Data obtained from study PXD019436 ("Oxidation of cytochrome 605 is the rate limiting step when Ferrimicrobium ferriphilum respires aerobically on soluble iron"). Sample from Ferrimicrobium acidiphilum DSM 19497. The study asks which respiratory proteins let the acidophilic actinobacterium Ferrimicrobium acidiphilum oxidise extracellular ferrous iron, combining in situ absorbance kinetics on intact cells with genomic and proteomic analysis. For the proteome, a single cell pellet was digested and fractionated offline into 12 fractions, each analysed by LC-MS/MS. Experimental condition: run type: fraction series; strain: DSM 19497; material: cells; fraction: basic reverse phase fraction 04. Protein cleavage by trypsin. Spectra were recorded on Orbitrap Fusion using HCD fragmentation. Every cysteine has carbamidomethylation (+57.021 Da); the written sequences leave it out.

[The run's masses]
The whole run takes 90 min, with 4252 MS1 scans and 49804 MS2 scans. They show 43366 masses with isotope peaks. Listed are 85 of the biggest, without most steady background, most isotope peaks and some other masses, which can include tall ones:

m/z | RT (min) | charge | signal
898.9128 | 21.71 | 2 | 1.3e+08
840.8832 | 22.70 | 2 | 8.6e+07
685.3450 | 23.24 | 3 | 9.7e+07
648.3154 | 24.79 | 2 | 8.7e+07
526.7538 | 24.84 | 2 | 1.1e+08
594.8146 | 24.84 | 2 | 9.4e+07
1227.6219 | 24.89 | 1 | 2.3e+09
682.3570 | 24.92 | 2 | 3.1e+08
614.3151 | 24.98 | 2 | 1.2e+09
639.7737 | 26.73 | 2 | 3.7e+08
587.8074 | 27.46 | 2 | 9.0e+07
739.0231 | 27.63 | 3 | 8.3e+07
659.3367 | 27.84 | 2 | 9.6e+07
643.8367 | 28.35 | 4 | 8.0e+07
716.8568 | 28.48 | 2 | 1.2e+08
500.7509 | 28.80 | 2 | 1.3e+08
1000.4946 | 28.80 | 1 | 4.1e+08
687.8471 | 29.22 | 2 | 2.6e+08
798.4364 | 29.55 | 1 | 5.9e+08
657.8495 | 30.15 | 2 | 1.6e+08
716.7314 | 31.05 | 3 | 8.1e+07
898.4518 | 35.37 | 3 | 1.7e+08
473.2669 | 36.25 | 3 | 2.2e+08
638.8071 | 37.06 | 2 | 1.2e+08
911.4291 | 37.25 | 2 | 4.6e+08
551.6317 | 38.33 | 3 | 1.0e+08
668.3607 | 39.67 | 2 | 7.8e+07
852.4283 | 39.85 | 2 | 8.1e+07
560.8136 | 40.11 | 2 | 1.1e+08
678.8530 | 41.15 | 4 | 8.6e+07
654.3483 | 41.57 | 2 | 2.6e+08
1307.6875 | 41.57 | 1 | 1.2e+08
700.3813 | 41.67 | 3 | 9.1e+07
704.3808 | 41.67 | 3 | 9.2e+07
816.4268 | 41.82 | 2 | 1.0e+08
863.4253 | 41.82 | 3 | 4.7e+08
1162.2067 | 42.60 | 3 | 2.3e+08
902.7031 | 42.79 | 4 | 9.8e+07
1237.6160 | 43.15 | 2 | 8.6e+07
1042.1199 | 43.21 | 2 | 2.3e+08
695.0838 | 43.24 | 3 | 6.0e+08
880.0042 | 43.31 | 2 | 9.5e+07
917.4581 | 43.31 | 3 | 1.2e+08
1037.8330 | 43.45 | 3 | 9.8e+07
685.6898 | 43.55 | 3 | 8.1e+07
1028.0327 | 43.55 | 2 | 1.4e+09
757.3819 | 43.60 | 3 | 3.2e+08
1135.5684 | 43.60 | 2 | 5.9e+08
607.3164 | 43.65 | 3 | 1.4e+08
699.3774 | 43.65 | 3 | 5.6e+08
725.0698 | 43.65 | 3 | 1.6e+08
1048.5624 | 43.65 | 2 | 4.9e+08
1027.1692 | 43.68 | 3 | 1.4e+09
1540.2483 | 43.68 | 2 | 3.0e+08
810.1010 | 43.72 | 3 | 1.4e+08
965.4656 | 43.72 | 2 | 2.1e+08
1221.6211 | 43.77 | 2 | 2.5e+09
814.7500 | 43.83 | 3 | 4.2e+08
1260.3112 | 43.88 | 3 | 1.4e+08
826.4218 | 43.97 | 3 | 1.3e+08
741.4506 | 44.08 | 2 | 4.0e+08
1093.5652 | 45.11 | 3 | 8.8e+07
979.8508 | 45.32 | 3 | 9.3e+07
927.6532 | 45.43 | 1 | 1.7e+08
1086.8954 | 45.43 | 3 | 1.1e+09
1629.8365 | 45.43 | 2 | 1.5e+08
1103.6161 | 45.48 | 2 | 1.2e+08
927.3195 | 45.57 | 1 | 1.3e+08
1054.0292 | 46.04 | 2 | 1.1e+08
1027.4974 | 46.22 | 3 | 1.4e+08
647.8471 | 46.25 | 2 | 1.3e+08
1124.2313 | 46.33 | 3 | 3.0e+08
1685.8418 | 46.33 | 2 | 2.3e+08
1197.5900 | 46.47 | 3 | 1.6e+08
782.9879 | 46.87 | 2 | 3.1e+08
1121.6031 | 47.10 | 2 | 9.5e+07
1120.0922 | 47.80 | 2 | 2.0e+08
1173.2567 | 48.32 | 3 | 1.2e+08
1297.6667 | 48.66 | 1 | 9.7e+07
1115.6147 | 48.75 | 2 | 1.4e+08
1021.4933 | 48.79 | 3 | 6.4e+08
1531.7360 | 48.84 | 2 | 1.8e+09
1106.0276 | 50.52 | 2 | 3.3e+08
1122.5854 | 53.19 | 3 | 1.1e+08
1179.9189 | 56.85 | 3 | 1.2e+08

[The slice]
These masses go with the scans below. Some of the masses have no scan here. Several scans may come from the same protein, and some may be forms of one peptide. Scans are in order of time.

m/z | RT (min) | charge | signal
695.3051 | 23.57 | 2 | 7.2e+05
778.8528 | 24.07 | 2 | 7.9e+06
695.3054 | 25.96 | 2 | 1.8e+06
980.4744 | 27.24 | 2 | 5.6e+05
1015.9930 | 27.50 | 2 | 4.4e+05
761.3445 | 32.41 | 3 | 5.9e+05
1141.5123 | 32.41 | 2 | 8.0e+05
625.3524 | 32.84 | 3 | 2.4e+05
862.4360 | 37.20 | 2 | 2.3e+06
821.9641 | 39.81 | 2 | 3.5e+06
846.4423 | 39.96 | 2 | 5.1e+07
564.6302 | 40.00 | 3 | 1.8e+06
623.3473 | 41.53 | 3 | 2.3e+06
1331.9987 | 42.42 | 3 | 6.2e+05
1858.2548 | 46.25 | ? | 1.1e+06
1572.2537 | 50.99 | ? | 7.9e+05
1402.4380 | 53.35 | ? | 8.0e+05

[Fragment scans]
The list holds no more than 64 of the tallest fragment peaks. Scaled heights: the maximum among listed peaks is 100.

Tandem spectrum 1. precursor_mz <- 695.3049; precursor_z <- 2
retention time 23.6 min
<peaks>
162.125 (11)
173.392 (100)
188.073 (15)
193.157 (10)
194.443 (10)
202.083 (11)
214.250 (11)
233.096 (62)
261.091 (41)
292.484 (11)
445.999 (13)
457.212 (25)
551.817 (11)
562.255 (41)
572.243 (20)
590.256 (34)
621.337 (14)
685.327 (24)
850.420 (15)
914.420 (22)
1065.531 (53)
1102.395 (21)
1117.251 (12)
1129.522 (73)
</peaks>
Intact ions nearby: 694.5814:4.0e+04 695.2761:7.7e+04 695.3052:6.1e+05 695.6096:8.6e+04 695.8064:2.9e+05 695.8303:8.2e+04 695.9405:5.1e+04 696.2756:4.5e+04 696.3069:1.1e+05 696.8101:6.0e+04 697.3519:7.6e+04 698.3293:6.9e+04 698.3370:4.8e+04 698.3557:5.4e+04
Assignment: MEGGTTQLDYM(+15.99)K (prob. 90%)
Fragment matches:
233.096	a2
261.091	b2
457.212	y3
572.243	y4
685.327	y5
914.420	y7
1065.531	y10-CH4SO
1129.522	y10

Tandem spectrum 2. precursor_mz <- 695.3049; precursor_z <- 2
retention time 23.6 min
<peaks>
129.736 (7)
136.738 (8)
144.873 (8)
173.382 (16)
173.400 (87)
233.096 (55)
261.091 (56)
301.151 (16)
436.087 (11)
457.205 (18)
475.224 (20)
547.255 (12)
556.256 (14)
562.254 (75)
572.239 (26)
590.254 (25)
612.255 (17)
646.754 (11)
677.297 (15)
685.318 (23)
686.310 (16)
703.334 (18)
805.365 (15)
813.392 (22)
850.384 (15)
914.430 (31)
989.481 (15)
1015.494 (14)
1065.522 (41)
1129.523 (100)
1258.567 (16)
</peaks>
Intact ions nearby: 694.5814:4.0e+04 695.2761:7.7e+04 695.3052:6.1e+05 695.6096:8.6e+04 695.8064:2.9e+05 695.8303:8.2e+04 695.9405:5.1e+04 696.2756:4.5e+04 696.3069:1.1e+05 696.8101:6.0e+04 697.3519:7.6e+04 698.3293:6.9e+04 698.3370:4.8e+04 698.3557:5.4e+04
The same precursor as scan 1 and at about the same time. Recurring here: that scan's b2, y3, y4, y5, y7 and y10.
Assignment: MEGGTTQLDYM(+15.99)K (prob. 99%)
Fragment matches:
233.096	a2
261.091	b2
457.205	y3
556.256	y10-H2O++
572.239	y4
685.318	y5
686.310	precursor-H2O++
813.392	y6
914.430	y7
1015.494	y8
1065.522	y10-CH4SO
1129.523	y10
1258.567	y11

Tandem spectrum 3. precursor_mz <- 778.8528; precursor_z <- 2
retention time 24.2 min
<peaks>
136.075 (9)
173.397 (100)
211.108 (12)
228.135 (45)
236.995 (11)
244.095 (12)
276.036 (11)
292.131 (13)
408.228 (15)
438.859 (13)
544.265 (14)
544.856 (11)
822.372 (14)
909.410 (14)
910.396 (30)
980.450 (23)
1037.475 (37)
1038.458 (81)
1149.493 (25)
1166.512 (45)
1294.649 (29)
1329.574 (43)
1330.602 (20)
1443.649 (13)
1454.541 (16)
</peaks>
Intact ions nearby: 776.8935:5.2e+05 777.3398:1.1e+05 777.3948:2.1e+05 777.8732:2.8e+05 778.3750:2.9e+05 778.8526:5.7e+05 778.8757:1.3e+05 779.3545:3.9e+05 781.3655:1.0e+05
Assignment: INYQ(+0.98)GASGNENFNK (prob. 98%)
Fragment matches:
136.075	immonium Y
211.108	b2-NH3
228.135	b2
244.095	int. NE
408.228	y3
822.372	y7
909.410	y8
980.450	y9
1037.475	y10
1149.493	b11
1166.512	y11
1329.574	y12

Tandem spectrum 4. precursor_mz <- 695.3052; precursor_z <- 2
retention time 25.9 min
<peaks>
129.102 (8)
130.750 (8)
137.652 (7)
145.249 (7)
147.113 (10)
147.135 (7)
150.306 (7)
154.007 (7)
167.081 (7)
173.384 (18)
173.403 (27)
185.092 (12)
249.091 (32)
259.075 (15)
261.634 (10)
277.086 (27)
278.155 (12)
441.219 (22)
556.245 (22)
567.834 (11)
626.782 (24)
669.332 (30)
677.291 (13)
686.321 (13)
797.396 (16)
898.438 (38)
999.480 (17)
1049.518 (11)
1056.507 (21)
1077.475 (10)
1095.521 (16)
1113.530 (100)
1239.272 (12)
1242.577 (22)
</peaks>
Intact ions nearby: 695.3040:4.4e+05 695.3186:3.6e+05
Assignment: M(+15.99)EGGTTQLDYMK (prob. 99%)
Fragment matches:
129.102	y1-H2O
147.113	y1
249.091	a2
259.075	b2-H2O
277.086	b2
278.155	y2
441.219	y3
556.245	y4
669.332	y5
797.396	y6
898.438	y7
999.480	y8
1056.507	y9
1095.521	y10-H2O
1113.530	y10
1242.577	y11

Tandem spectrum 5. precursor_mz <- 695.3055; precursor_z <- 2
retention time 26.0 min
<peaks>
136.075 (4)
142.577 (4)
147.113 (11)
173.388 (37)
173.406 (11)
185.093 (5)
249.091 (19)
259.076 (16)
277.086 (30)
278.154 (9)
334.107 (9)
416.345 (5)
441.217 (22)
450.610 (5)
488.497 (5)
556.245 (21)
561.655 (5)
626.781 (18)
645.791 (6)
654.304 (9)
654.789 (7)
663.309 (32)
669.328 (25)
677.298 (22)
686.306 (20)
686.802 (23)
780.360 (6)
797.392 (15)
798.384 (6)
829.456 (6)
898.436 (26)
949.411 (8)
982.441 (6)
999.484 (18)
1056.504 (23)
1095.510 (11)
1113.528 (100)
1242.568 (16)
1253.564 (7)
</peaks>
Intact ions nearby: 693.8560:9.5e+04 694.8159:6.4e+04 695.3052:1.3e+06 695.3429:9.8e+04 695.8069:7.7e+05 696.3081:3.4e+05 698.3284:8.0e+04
The same precursor as scan 4 and at about the same time. Recurring here: scan 4's y4, y5, y6, y7, y8, y9, y10 and y11.
Assignment: M(+15.99)EGGTTQLDYMK (prob. 99%)
Fragment matches:
136.075	immonium Y
147.113	y1
249.091	a2
259.076	b2-H2O
277.086	b2
278.154	y2
334.107	b3
441.217	y3
556.245	y4
663.309	precursor-CH4SO++
669.328	y5
686.306	precursor-H2O++
686.802	precursor-H2O++ isotope
780.360	y6-NH3
797.392	y6
898.436	y7
999.484	y8
1056.504	y9
1095.510	y10-H2O
1113.528	y10
1242.568	y11

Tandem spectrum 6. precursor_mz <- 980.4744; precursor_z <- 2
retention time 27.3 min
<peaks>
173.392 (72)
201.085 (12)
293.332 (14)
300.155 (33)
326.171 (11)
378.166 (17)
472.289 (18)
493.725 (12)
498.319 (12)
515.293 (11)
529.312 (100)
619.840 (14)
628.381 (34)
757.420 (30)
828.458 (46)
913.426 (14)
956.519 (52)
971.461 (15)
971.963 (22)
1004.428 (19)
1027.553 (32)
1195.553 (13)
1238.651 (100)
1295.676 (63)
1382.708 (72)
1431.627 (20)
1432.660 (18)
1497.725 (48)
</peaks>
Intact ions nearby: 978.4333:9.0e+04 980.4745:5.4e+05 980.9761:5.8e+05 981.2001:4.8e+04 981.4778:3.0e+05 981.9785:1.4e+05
Assignment: AEVYDSGPNAQAEVGPVTR (prob. 99%)
Fragment matches:
201.085	b2
300.155	b3
378.166	int. VYD
472.289	y4
529.312	y5
628.381	y6
757.420	y7
828.458	y8
956.519	y9
971.461	precursor-H2O++
971.963	precursor-NH3++
1004.428	b10
1027.553	y10
1238.651	y12
1295.676	y13
1382.708	y14
1431.627	b14
1497.725	y15

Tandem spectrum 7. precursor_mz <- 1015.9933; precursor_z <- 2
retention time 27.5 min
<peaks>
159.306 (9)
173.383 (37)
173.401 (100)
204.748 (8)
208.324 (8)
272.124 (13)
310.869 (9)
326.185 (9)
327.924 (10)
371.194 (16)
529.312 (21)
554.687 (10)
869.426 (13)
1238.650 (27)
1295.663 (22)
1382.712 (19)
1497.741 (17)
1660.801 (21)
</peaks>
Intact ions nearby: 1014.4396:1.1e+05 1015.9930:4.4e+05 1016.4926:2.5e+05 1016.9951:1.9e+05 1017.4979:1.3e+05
Compared with scan 6, this peptide measures about 71.04 Da heavier. The peaks in common include scan 6's y5, y12, y13, y14 and y15. Shifted by that mass: that scan's b2 to 272.124 (b3 here), b3 to 371.194 (b4 here).
Assignment: AAEVYDSGPNAQAEVGPVTR (prob. 90%)
Fragment matches:
272.124	b3
371.194	b4
529.312	y5
1238.650	y12
1295.663	y13
1382.712	y14
1497.741	y15
1660.801	y16

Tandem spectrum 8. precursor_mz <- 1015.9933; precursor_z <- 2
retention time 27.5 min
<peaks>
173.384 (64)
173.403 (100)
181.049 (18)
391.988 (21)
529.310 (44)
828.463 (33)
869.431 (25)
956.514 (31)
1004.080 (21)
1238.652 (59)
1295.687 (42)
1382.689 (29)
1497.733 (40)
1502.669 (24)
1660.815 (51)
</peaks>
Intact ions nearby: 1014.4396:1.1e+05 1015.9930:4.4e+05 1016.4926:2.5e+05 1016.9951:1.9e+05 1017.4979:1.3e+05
The same precursor as scan 7 and at about the same time. Shared peaks include that scan's y5, y12, y13, y14, y15 and y16.
Assignment: AAEVYDSGPNAQAEVGPVTR (prob. 90%)
Fragment matches:
529.310	y5
828.463	y8
956.514	y9
1238.652	y12
1295.687	y13
1382.689	y14
1497.733	y15
1502.669	b15
1660.815	y16

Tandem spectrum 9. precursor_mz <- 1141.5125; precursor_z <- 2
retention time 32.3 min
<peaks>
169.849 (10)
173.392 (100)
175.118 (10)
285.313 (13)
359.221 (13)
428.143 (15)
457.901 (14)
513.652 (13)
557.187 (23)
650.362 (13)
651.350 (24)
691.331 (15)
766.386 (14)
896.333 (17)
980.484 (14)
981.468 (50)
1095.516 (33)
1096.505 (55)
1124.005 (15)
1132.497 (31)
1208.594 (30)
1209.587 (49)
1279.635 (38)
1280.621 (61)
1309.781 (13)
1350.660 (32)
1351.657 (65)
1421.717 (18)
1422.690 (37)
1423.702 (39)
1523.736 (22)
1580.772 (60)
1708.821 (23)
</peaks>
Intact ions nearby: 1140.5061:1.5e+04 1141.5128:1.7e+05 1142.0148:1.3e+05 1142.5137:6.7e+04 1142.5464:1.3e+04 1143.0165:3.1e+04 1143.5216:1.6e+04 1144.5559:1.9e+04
Assignment: QNSDEQGTAAAIDNTDFQ(+0.98)LSR (prob. 90%)
Fragment matches:
175.118	y1
428.143	b4-NH3
557.187	b5-NH3
651.350	y5
766.386	y6
981.468	y8
1096.505	y9
1132.497	precursor-H2O++
1209.587	y10
1280.621	y11
1351.657	y12
1422.690	y13
1423.702	y13 isotope
1523.736	y14
1580.772	y15
1708.821	y16

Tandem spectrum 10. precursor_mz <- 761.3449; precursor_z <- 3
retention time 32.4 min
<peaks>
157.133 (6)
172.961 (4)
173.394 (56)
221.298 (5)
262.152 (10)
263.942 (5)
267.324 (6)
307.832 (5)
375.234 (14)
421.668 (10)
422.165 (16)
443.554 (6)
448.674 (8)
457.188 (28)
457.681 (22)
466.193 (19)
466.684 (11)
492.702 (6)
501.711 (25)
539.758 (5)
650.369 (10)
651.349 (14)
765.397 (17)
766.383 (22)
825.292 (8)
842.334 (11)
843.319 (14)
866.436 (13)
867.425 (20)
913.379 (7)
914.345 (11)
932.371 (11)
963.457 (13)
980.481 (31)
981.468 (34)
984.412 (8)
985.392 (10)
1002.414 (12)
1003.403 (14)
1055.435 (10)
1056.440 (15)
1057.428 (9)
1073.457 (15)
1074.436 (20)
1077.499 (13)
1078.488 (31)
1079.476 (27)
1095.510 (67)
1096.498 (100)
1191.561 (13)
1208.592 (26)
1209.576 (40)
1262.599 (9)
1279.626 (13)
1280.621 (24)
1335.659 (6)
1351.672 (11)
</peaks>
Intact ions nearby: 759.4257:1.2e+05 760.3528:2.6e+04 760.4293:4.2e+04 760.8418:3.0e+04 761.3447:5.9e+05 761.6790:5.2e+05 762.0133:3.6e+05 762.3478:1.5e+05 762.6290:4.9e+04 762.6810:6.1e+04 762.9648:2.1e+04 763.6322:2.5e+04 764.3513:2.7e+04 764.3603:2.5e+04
The same neutral mass as scan 9, at another charge and at about the same time. Recurring here: that scan's y5, y6, y8, y9, y10, y11 and y12.
Assignment: QNSDEQGTAAAIDNTDFQ(+0.98)LSR (prob. 75%) / QNSDEQGTAAAIDN(+0.98)TDFQLSR (prob. 15%)
The peaks do not settle the modification site.
Fragment matches for the leading candidate:
262.152	y2
375.234	y3
651.349	y5
766.383	y6
842.334	b8-H2O
843.319	b8-NH3
867.425	y7
913.379	b9-H2O
914.345	b9-NH3
963.457	y8-H2O
981.468	y8
984.412	b10-H2O
985.392	b10-NH3
1002.414	b10
1055.435	b11-H2O
1056.440	b11-NH3
1073.457	b11
1077.499	y20++
1078.488	y9-H2O
1079.476	y9-NH3
1096.498	y9
1191.561	y10-H2O
1209.576	y10
1262.599	y11-H2O
1280.621	y11
1351.672	y12

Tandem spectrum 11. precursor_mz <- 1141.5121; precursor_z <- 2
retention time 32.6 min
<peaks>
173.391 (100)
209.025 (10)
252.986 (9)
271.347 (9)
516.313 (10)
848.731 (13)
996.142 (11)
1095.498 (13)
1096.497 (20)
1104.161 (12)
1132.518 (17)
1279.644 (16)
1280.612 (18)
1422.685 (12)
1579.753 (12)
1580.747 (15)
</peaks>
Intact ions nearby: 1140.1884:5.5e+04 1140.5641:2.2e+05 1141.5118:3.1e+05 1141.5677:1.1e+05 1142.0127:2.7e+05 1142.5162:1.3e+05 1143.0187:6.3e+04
Assignment: QNSDEQGTAAAIDNTDFQ(+0.98)LSR (prob. 30%) / QNSDEQGTAAAIDN(+0.98)TDFQLSR (prob. 25%)
The peaks do not settle the modification site.
Fragment matches for the leading candidate:
1096.497	y9
1132.518	precursor-H2O++
1280.612	y11
1422.685	y13
1580.747	y15

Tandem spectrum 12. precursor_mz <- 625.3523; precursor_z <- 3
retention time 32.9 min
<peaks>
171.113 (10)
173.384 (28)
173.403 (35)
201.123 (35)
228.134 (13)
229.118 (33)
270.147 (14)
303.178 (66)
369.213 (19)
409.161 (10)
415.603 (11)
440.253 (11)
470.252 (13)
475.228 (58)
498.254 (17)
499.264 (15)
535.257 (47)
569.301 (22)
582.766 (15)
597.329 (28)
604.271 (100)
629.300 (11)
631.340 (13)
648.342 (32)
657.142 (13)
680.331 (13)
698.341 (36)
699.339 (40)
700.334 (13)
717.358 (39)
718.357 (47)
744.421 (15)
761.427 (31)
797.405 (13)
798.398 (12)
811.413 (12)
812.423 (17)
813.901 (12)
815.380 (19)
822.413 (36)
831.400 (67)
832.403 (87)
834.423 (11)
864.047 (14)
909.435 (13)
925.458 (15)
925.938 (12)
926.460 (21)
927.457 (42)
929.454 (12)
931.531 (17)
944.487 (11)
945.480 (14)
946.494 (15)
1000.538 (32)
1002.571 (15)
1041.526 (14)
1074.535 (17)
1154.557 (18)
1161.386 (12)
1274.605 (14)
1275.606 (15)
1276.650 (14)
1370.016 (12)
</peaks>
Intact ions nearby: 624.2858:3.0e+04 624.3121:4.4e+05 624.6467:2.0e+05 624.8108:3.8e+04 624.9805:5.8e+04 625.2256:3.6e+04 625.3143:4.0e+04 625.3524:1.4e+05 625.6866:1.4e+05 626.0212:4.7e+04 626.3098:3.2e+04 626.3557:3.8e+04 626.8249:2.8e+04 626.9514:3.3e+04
Assignment: SKGISGTIQAGILLPM(+15.99)SGK (prob. 90%)
Fragment matches:
228.134	b5-H2O++
369.213	b4-NH3
535.257	y5
631.340	b7
648.342	y6
744.421	b8
761.427	y7
931.531	y9
1000.538	b11
1002.571	y10
Another precursor seems to contribute: VEPTAVAEEINIEGDQR [z=3] - b2 229.118, y2 303.178, y4 475.228, b5 498.254, b6 597.329, y5 604.271, y6 717.358, b8 797.405, y7 831.400, y8 944.487

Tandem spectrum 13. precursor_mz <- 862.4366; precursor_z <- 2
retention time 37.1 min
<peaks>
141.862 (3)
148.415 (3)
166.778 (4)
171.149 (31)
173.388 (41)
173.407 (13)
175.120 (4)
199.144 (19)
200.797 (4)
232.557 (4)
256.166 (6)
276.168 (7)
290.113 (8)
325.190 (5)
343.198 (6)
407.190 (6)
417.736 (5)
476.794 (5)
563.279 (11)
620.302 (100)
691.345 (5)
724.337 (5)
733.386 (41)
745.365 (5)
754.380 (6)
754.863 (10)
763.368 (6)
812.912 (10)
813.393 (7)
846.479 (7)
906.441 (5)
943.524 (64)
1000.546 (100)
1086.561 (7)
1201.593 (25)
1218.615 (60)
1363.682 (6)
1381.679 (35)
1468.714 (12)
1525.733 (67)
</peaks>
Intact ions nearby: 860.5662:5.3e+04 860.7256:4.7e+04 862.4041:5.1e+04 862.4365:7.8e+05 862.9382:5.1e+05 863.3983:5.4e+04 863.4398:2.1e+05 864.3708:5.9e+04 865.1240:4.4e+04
Assignment: VVGSYW(+31.99)GPLLGGTETR (prob. 90%)
Fragment matches:
171.149	a2
175.120	y1
199.144	b2
256.166	b3
276.168	y2
325.190	b4-H2O
343.198	b4
563.279	y5
620.302	y6
691.345	y12++
724.337	b6
733.386	y7
754.863	y14-NH3++
763.368	y14++
812.912	y15++
846.479	y8
943.524	y9
1000.546	y10
1086.561	b10-H2O
1201.593	y11-NH3
1218.615	b12
1363.682	y12-H2O
1381.679	y12
1468.714	y13
1525.733	y14

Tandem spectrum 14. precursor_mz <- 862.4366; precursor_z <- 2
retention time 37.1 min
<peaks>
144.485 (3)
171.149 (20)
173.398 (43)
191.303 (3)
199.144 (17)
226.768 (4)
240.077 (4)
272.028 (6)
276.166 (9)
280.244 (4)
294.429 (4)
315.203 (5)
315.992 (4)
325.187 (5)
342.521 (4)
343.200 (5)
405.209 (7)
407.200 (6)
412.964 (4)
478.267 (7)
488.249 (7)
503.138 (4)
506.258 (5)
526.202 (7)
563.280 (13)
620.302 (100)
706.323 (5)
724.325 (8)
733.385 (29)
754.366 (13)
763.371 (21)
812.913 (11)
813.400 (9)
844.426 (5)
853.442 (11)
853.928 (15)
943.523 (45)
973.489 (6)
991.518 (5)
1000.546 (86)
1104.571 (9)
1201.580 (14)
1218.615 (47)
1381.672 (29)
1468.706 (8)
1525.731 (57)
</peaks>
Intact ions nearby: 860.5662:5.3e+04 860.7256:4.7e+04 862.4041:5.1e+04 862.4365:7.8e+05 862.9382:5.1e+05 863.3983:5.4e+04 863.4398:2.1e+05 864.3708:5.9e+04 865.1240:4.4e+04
Same precursor as scan 13 and at about the same time. Shared peaks include scan 13's y7, y9, y10, y12, y13, y14, y14++ and y15++.
Assignment: VVGSYW(+31.99)GPLLGGTETR (prob. 90%)
Fragment matches:
171.149	a2
199.144	b2
276.166	y2
315.203	a4
325.187	b4-H2O
343.200	b4
405.209	y3
478.267	a5
488.249	b5-H2O
506.258	b5
563.280	y5
620.302	y6
706.323	b6-H2O
724.325	b6
733.385	y7
754.366	y14-H2O++
763.371	y14++
812.913	y15++
853.442	precursor-H2O++
853.928	precursor-NH3++
943.523	y9
973.489	b9-H2O
1000.546	y10
1104.571	b10
1201.580	y11-NH3
1218.615	b12
1381.672	y12
1468.706	y13
1525.731	y14

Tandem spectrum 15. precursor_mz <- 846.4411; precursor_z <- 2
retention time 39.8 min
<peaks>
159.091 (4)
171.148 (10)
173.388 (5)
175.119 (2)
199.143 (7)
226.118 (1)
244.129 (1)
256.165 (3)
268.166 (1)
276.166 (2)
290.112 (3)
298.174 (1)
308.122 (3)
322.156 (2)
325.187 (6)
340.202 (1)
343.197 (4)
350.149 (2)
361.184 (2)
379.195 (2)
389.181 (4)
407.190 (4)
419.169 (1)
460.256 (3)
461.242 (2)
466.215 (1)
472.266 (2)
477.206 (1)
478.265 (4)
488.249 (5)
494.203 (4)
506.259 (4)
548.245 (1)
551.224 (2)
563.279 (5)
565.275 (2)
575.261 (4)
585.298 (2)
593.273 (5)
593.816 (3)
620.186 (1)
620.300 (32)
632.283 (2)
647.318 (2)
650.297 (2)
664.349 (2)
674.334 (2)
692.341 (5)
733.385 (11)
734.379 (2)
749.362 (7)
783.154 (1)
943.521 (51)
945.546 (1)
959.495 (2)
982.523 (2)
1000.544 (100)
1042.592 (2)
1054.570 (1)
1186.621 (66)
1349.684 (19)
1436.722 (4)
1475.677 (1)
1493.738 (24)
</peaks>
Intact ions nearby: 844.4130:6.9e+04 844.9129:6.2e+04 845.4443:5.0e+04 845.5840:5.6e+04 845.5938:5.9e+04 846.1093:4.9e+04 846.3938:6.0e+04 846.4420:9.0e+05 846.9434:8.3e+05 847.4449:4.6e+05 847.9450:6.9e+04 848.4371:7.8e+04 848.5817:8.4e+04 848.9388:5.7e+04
Relative to scan 13, this peptide measures about 31.99 Da lighter. The peaks in common include scan 13's b4, y1, y2, y5, y6, y7, y9 and y10. Moved by the same mass: scan 13's b6 to 692.341, b12 to 1186.621, y12 to 1349.684, y13 to 1436.722, y14 to 1493.738.
Assignment: VVGSYWGPLLGGTETR (prob. 99%)
Fragment matches:
159.091	immonium W
171.148	a2
175.119	y1
199.143	b2
226.118	int. VGS-H2O
244.129	int. VGS
256.165	b3
268.166	int. GPL
276.166	y2
290.112	int. GSY-H2O
308.122	int. GSY
322.156	int. YW-CO
325.187	b4-H2O
343.197	b4
350.149	int. YW
407.190	int. VGSY
472.266	y9++
478.265	a5
488.249	b5-H2O
494.203	int. GSYW
506.259	b5
563.279	y5
585.298	y11-NH3++
593.816	y11++
620.300	y6
664.349	a6
674.334	b6-H2O
692.341	b6
733.385	y7
749.362	b7
943.521	y9
959.495	b9
982.523	y10-H2O
1000.544	y10
1054.570	b10-H2O
1186.621	b12
1349.684	y12
1436.722	y13
1493.738	y14

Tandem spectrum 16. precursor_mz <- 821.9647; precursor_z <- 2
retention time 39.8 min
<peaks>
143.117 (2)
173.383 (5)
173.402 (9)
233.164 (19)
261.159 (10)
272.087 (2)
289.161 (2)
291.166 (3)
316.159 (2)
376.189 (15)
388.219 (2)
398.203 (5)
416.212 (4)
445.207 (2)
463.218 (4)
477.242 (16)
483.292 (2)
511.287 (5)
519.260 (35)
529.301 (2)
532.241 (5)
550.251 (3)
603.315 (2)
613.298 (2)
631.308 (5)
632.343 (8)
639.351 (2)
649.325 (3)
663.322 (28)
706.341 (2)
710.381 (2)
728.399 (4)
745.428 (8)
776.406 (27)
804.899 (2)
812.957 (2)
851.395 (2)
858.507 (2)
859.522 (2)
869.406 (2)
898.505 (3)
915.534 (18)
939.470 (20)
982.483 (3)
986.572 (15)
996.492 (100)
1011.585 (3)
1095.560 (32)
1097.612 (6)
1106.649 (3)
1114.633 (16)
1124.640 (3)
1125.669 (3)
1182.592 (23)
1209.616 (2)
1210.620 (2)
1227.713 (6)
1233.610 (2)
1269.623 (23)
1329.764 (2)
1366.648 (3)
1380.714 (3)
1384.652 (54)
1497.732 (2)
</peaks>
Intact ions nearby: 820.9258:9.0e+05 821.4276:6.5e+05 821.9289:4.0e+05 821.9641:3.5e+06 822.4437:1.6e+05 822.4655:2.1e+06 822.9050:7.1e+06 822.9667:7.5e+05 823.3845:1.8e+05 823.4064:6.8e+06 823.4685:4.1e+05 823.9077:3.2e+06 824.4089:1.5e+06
Assignment: GISGTIQAGILLPMSGK (prob. 99%)
Fragment matches:
143.117	a2
291.166	y3
388.219	a5
398.203	b5-H2O
416.212	b5
511.287	b6-H2O
519.260	y5
529.301	b6
632.343	y6
639.351	b7-H2O
710.381	b8-H2O
728.399	b8
745.428	y7
812.957	precursor-H2O++
858.507	y8
898.505	b10
915.534	y9
986.572	y10
1011.585	b11
1097.612	y11-NH3
1106.649	b12-H2O
1114.633	y11
1227.713	y12
Another precursor seems to contribute: FLDSSVGYLWTSNR [z=2] - b2 261.159, y2 289.161, b3 376.189, b4 463.218, y4 477.242, b5 550.251, y5 663.322, b7 706.341, y6 776.406, b8 869.406, y7 939.470, b9 982.483, y8 996.492, y9 1095.560, y10 1182.592, b11 1269.623, y12 1384.652, y13 1497.732

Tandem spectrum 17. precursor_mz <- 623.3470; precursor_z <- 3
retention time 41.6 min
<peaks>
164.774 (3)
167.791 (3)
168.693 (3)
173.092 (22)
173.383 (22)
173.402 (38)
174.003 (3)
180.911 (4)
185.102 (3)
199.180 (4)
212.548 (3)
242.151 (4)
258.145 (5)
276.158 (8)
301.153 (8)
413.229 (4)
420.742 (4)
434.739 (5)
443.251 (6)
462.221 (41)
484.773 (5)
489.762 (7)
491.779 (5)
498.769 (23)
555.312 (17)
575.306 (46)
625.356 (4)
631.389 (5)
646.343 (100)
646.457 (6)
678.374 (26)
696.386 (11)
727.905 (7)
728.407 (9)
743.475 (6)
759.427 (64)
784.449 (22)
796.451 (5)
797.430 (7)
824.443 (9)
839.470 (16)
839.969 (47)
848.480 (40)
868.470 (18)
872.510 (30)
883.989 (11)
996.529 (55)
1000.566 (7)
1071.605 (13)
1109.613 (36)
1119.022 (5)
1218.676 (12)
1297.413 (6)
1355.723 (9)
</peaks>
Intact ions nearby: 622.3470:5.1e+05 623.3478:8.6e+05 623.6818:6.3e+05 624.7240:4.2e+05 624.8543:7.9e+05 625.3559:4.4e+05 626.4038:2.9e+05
Assignment: TAQLVHFAQLLAIGEEK (prob. 99%)
Fragment matches:
173.092	b2
242.151	int. QL
258.145	y2-H2O
276.158	y2
301.153	b3
434.739	b8++
462.221	y4
489.762	b9-H2O++
491.779	y9-H2O++
498.769	b9++
555.312	b10++
575.306	y5
646.343	y6
678.374	y12++
727.905	y13++
728.407	y13++ isotope
759.427	y7
784.449	y14++
797.430	b7
839.470	y15-H2O++
839.969	y15-NH3++
848.480	y15++
868.470	b8
872.510	y8
883.989	y16++
996.529	b9
1000.566	y9
1071.605	y10
1109.613	b10
1218.676	y11
1355.723	y12

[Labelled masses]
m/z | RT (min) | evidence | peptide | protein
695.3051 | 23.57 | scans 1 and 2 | MEGGTTQLDYM(+15.99)K | Leucine-binding protein domain-containing protein (A0A0D8FSZ8)
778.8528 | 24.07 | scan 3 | INYQ(+0.98)GASGNENFNK | Leucine-binding protein domain-containing protein (A0A0D8FSZ8)
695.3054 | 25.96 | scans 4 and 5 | M(+15.99)EGGTTQLDYMK | Leucine-binding protein domain-containing protein (A0A0D8FSZ8)
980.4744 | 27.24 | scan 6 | AEVYDSGPNAQAEVGPVTR | Leucine-binding protein domain-containing protein (A0A0D8FSZ8)
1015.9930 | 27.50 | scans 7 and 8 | AAEVYDSGPNAQAEVGPVTR | Leucine-binding protein domain-containing protein (A0A0D8FSZ8)
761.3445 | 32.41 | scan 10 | QNSDEQGTAAAIDNTDFQ(+0.98)LSR (site uncertain) | DUF8094 domain-containing protein (A0A0D8FQL1)
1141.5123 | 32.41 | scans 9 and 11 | QNSDEQGTAAAIDNTDFQ(+0.98)LSR | DUF8094 domain-containing protein (A0A0D8FQL1)
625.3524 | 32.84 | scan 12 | SKGISGTIQAGILLPM(+15.99)SGK | Leucine-binding protein domain-containing protein (A0A0D8FSZ8)
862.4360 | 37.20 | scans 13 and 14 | VVGSYW(+31.99)GPLLGGTETR | DUF8094 domain-containing protein (A0A0D8FQL1)
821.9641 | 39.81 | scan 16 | GISGTIQAGILLPMSGK | Leucine-binding protein domain-containing protein (A0A0D8FSZ8)
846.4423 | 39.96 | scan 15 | VVGSYWGPLLGGTETR | DUF8094 domain-containing protein (A0A0D8FQL1)
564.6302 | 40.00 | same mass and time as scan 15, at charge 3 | VVGSYWGPLLGGTETR | DUF8094 domain-containing protein (A0A0D8FQL1)
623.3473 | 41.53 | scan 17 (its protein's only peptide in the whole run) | TAQLVHFAQLLAIGEEK | Carboxymuconolactone decarboxylase family protein (A0A0D8FUU2) (rests on one peptide)
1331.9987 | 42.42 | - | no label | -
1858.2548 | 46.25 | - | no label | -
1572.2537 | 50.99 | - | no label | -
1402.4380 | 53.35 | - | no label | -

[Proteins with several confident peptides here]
- Scans 1, 2, 3, 4, 5, 6, 7, 8, 12 and 16: 6 peptides of Leucine-binding protein domain-containing protein (FEAC_21700, A0A0D8FSZ8). These scans cover residues 47-65, 148-159, 190-209 and 387-400 of its 434 residues.
- Scans 9, 10, 13, 14 and 15: 2 peptides of DUF8094 domain-containing protein (FEAC_28360, A0A0D8FQL1). These scans cover residues 85-105 and 357-372 of its 378 residues. Scan 11 may belong here too.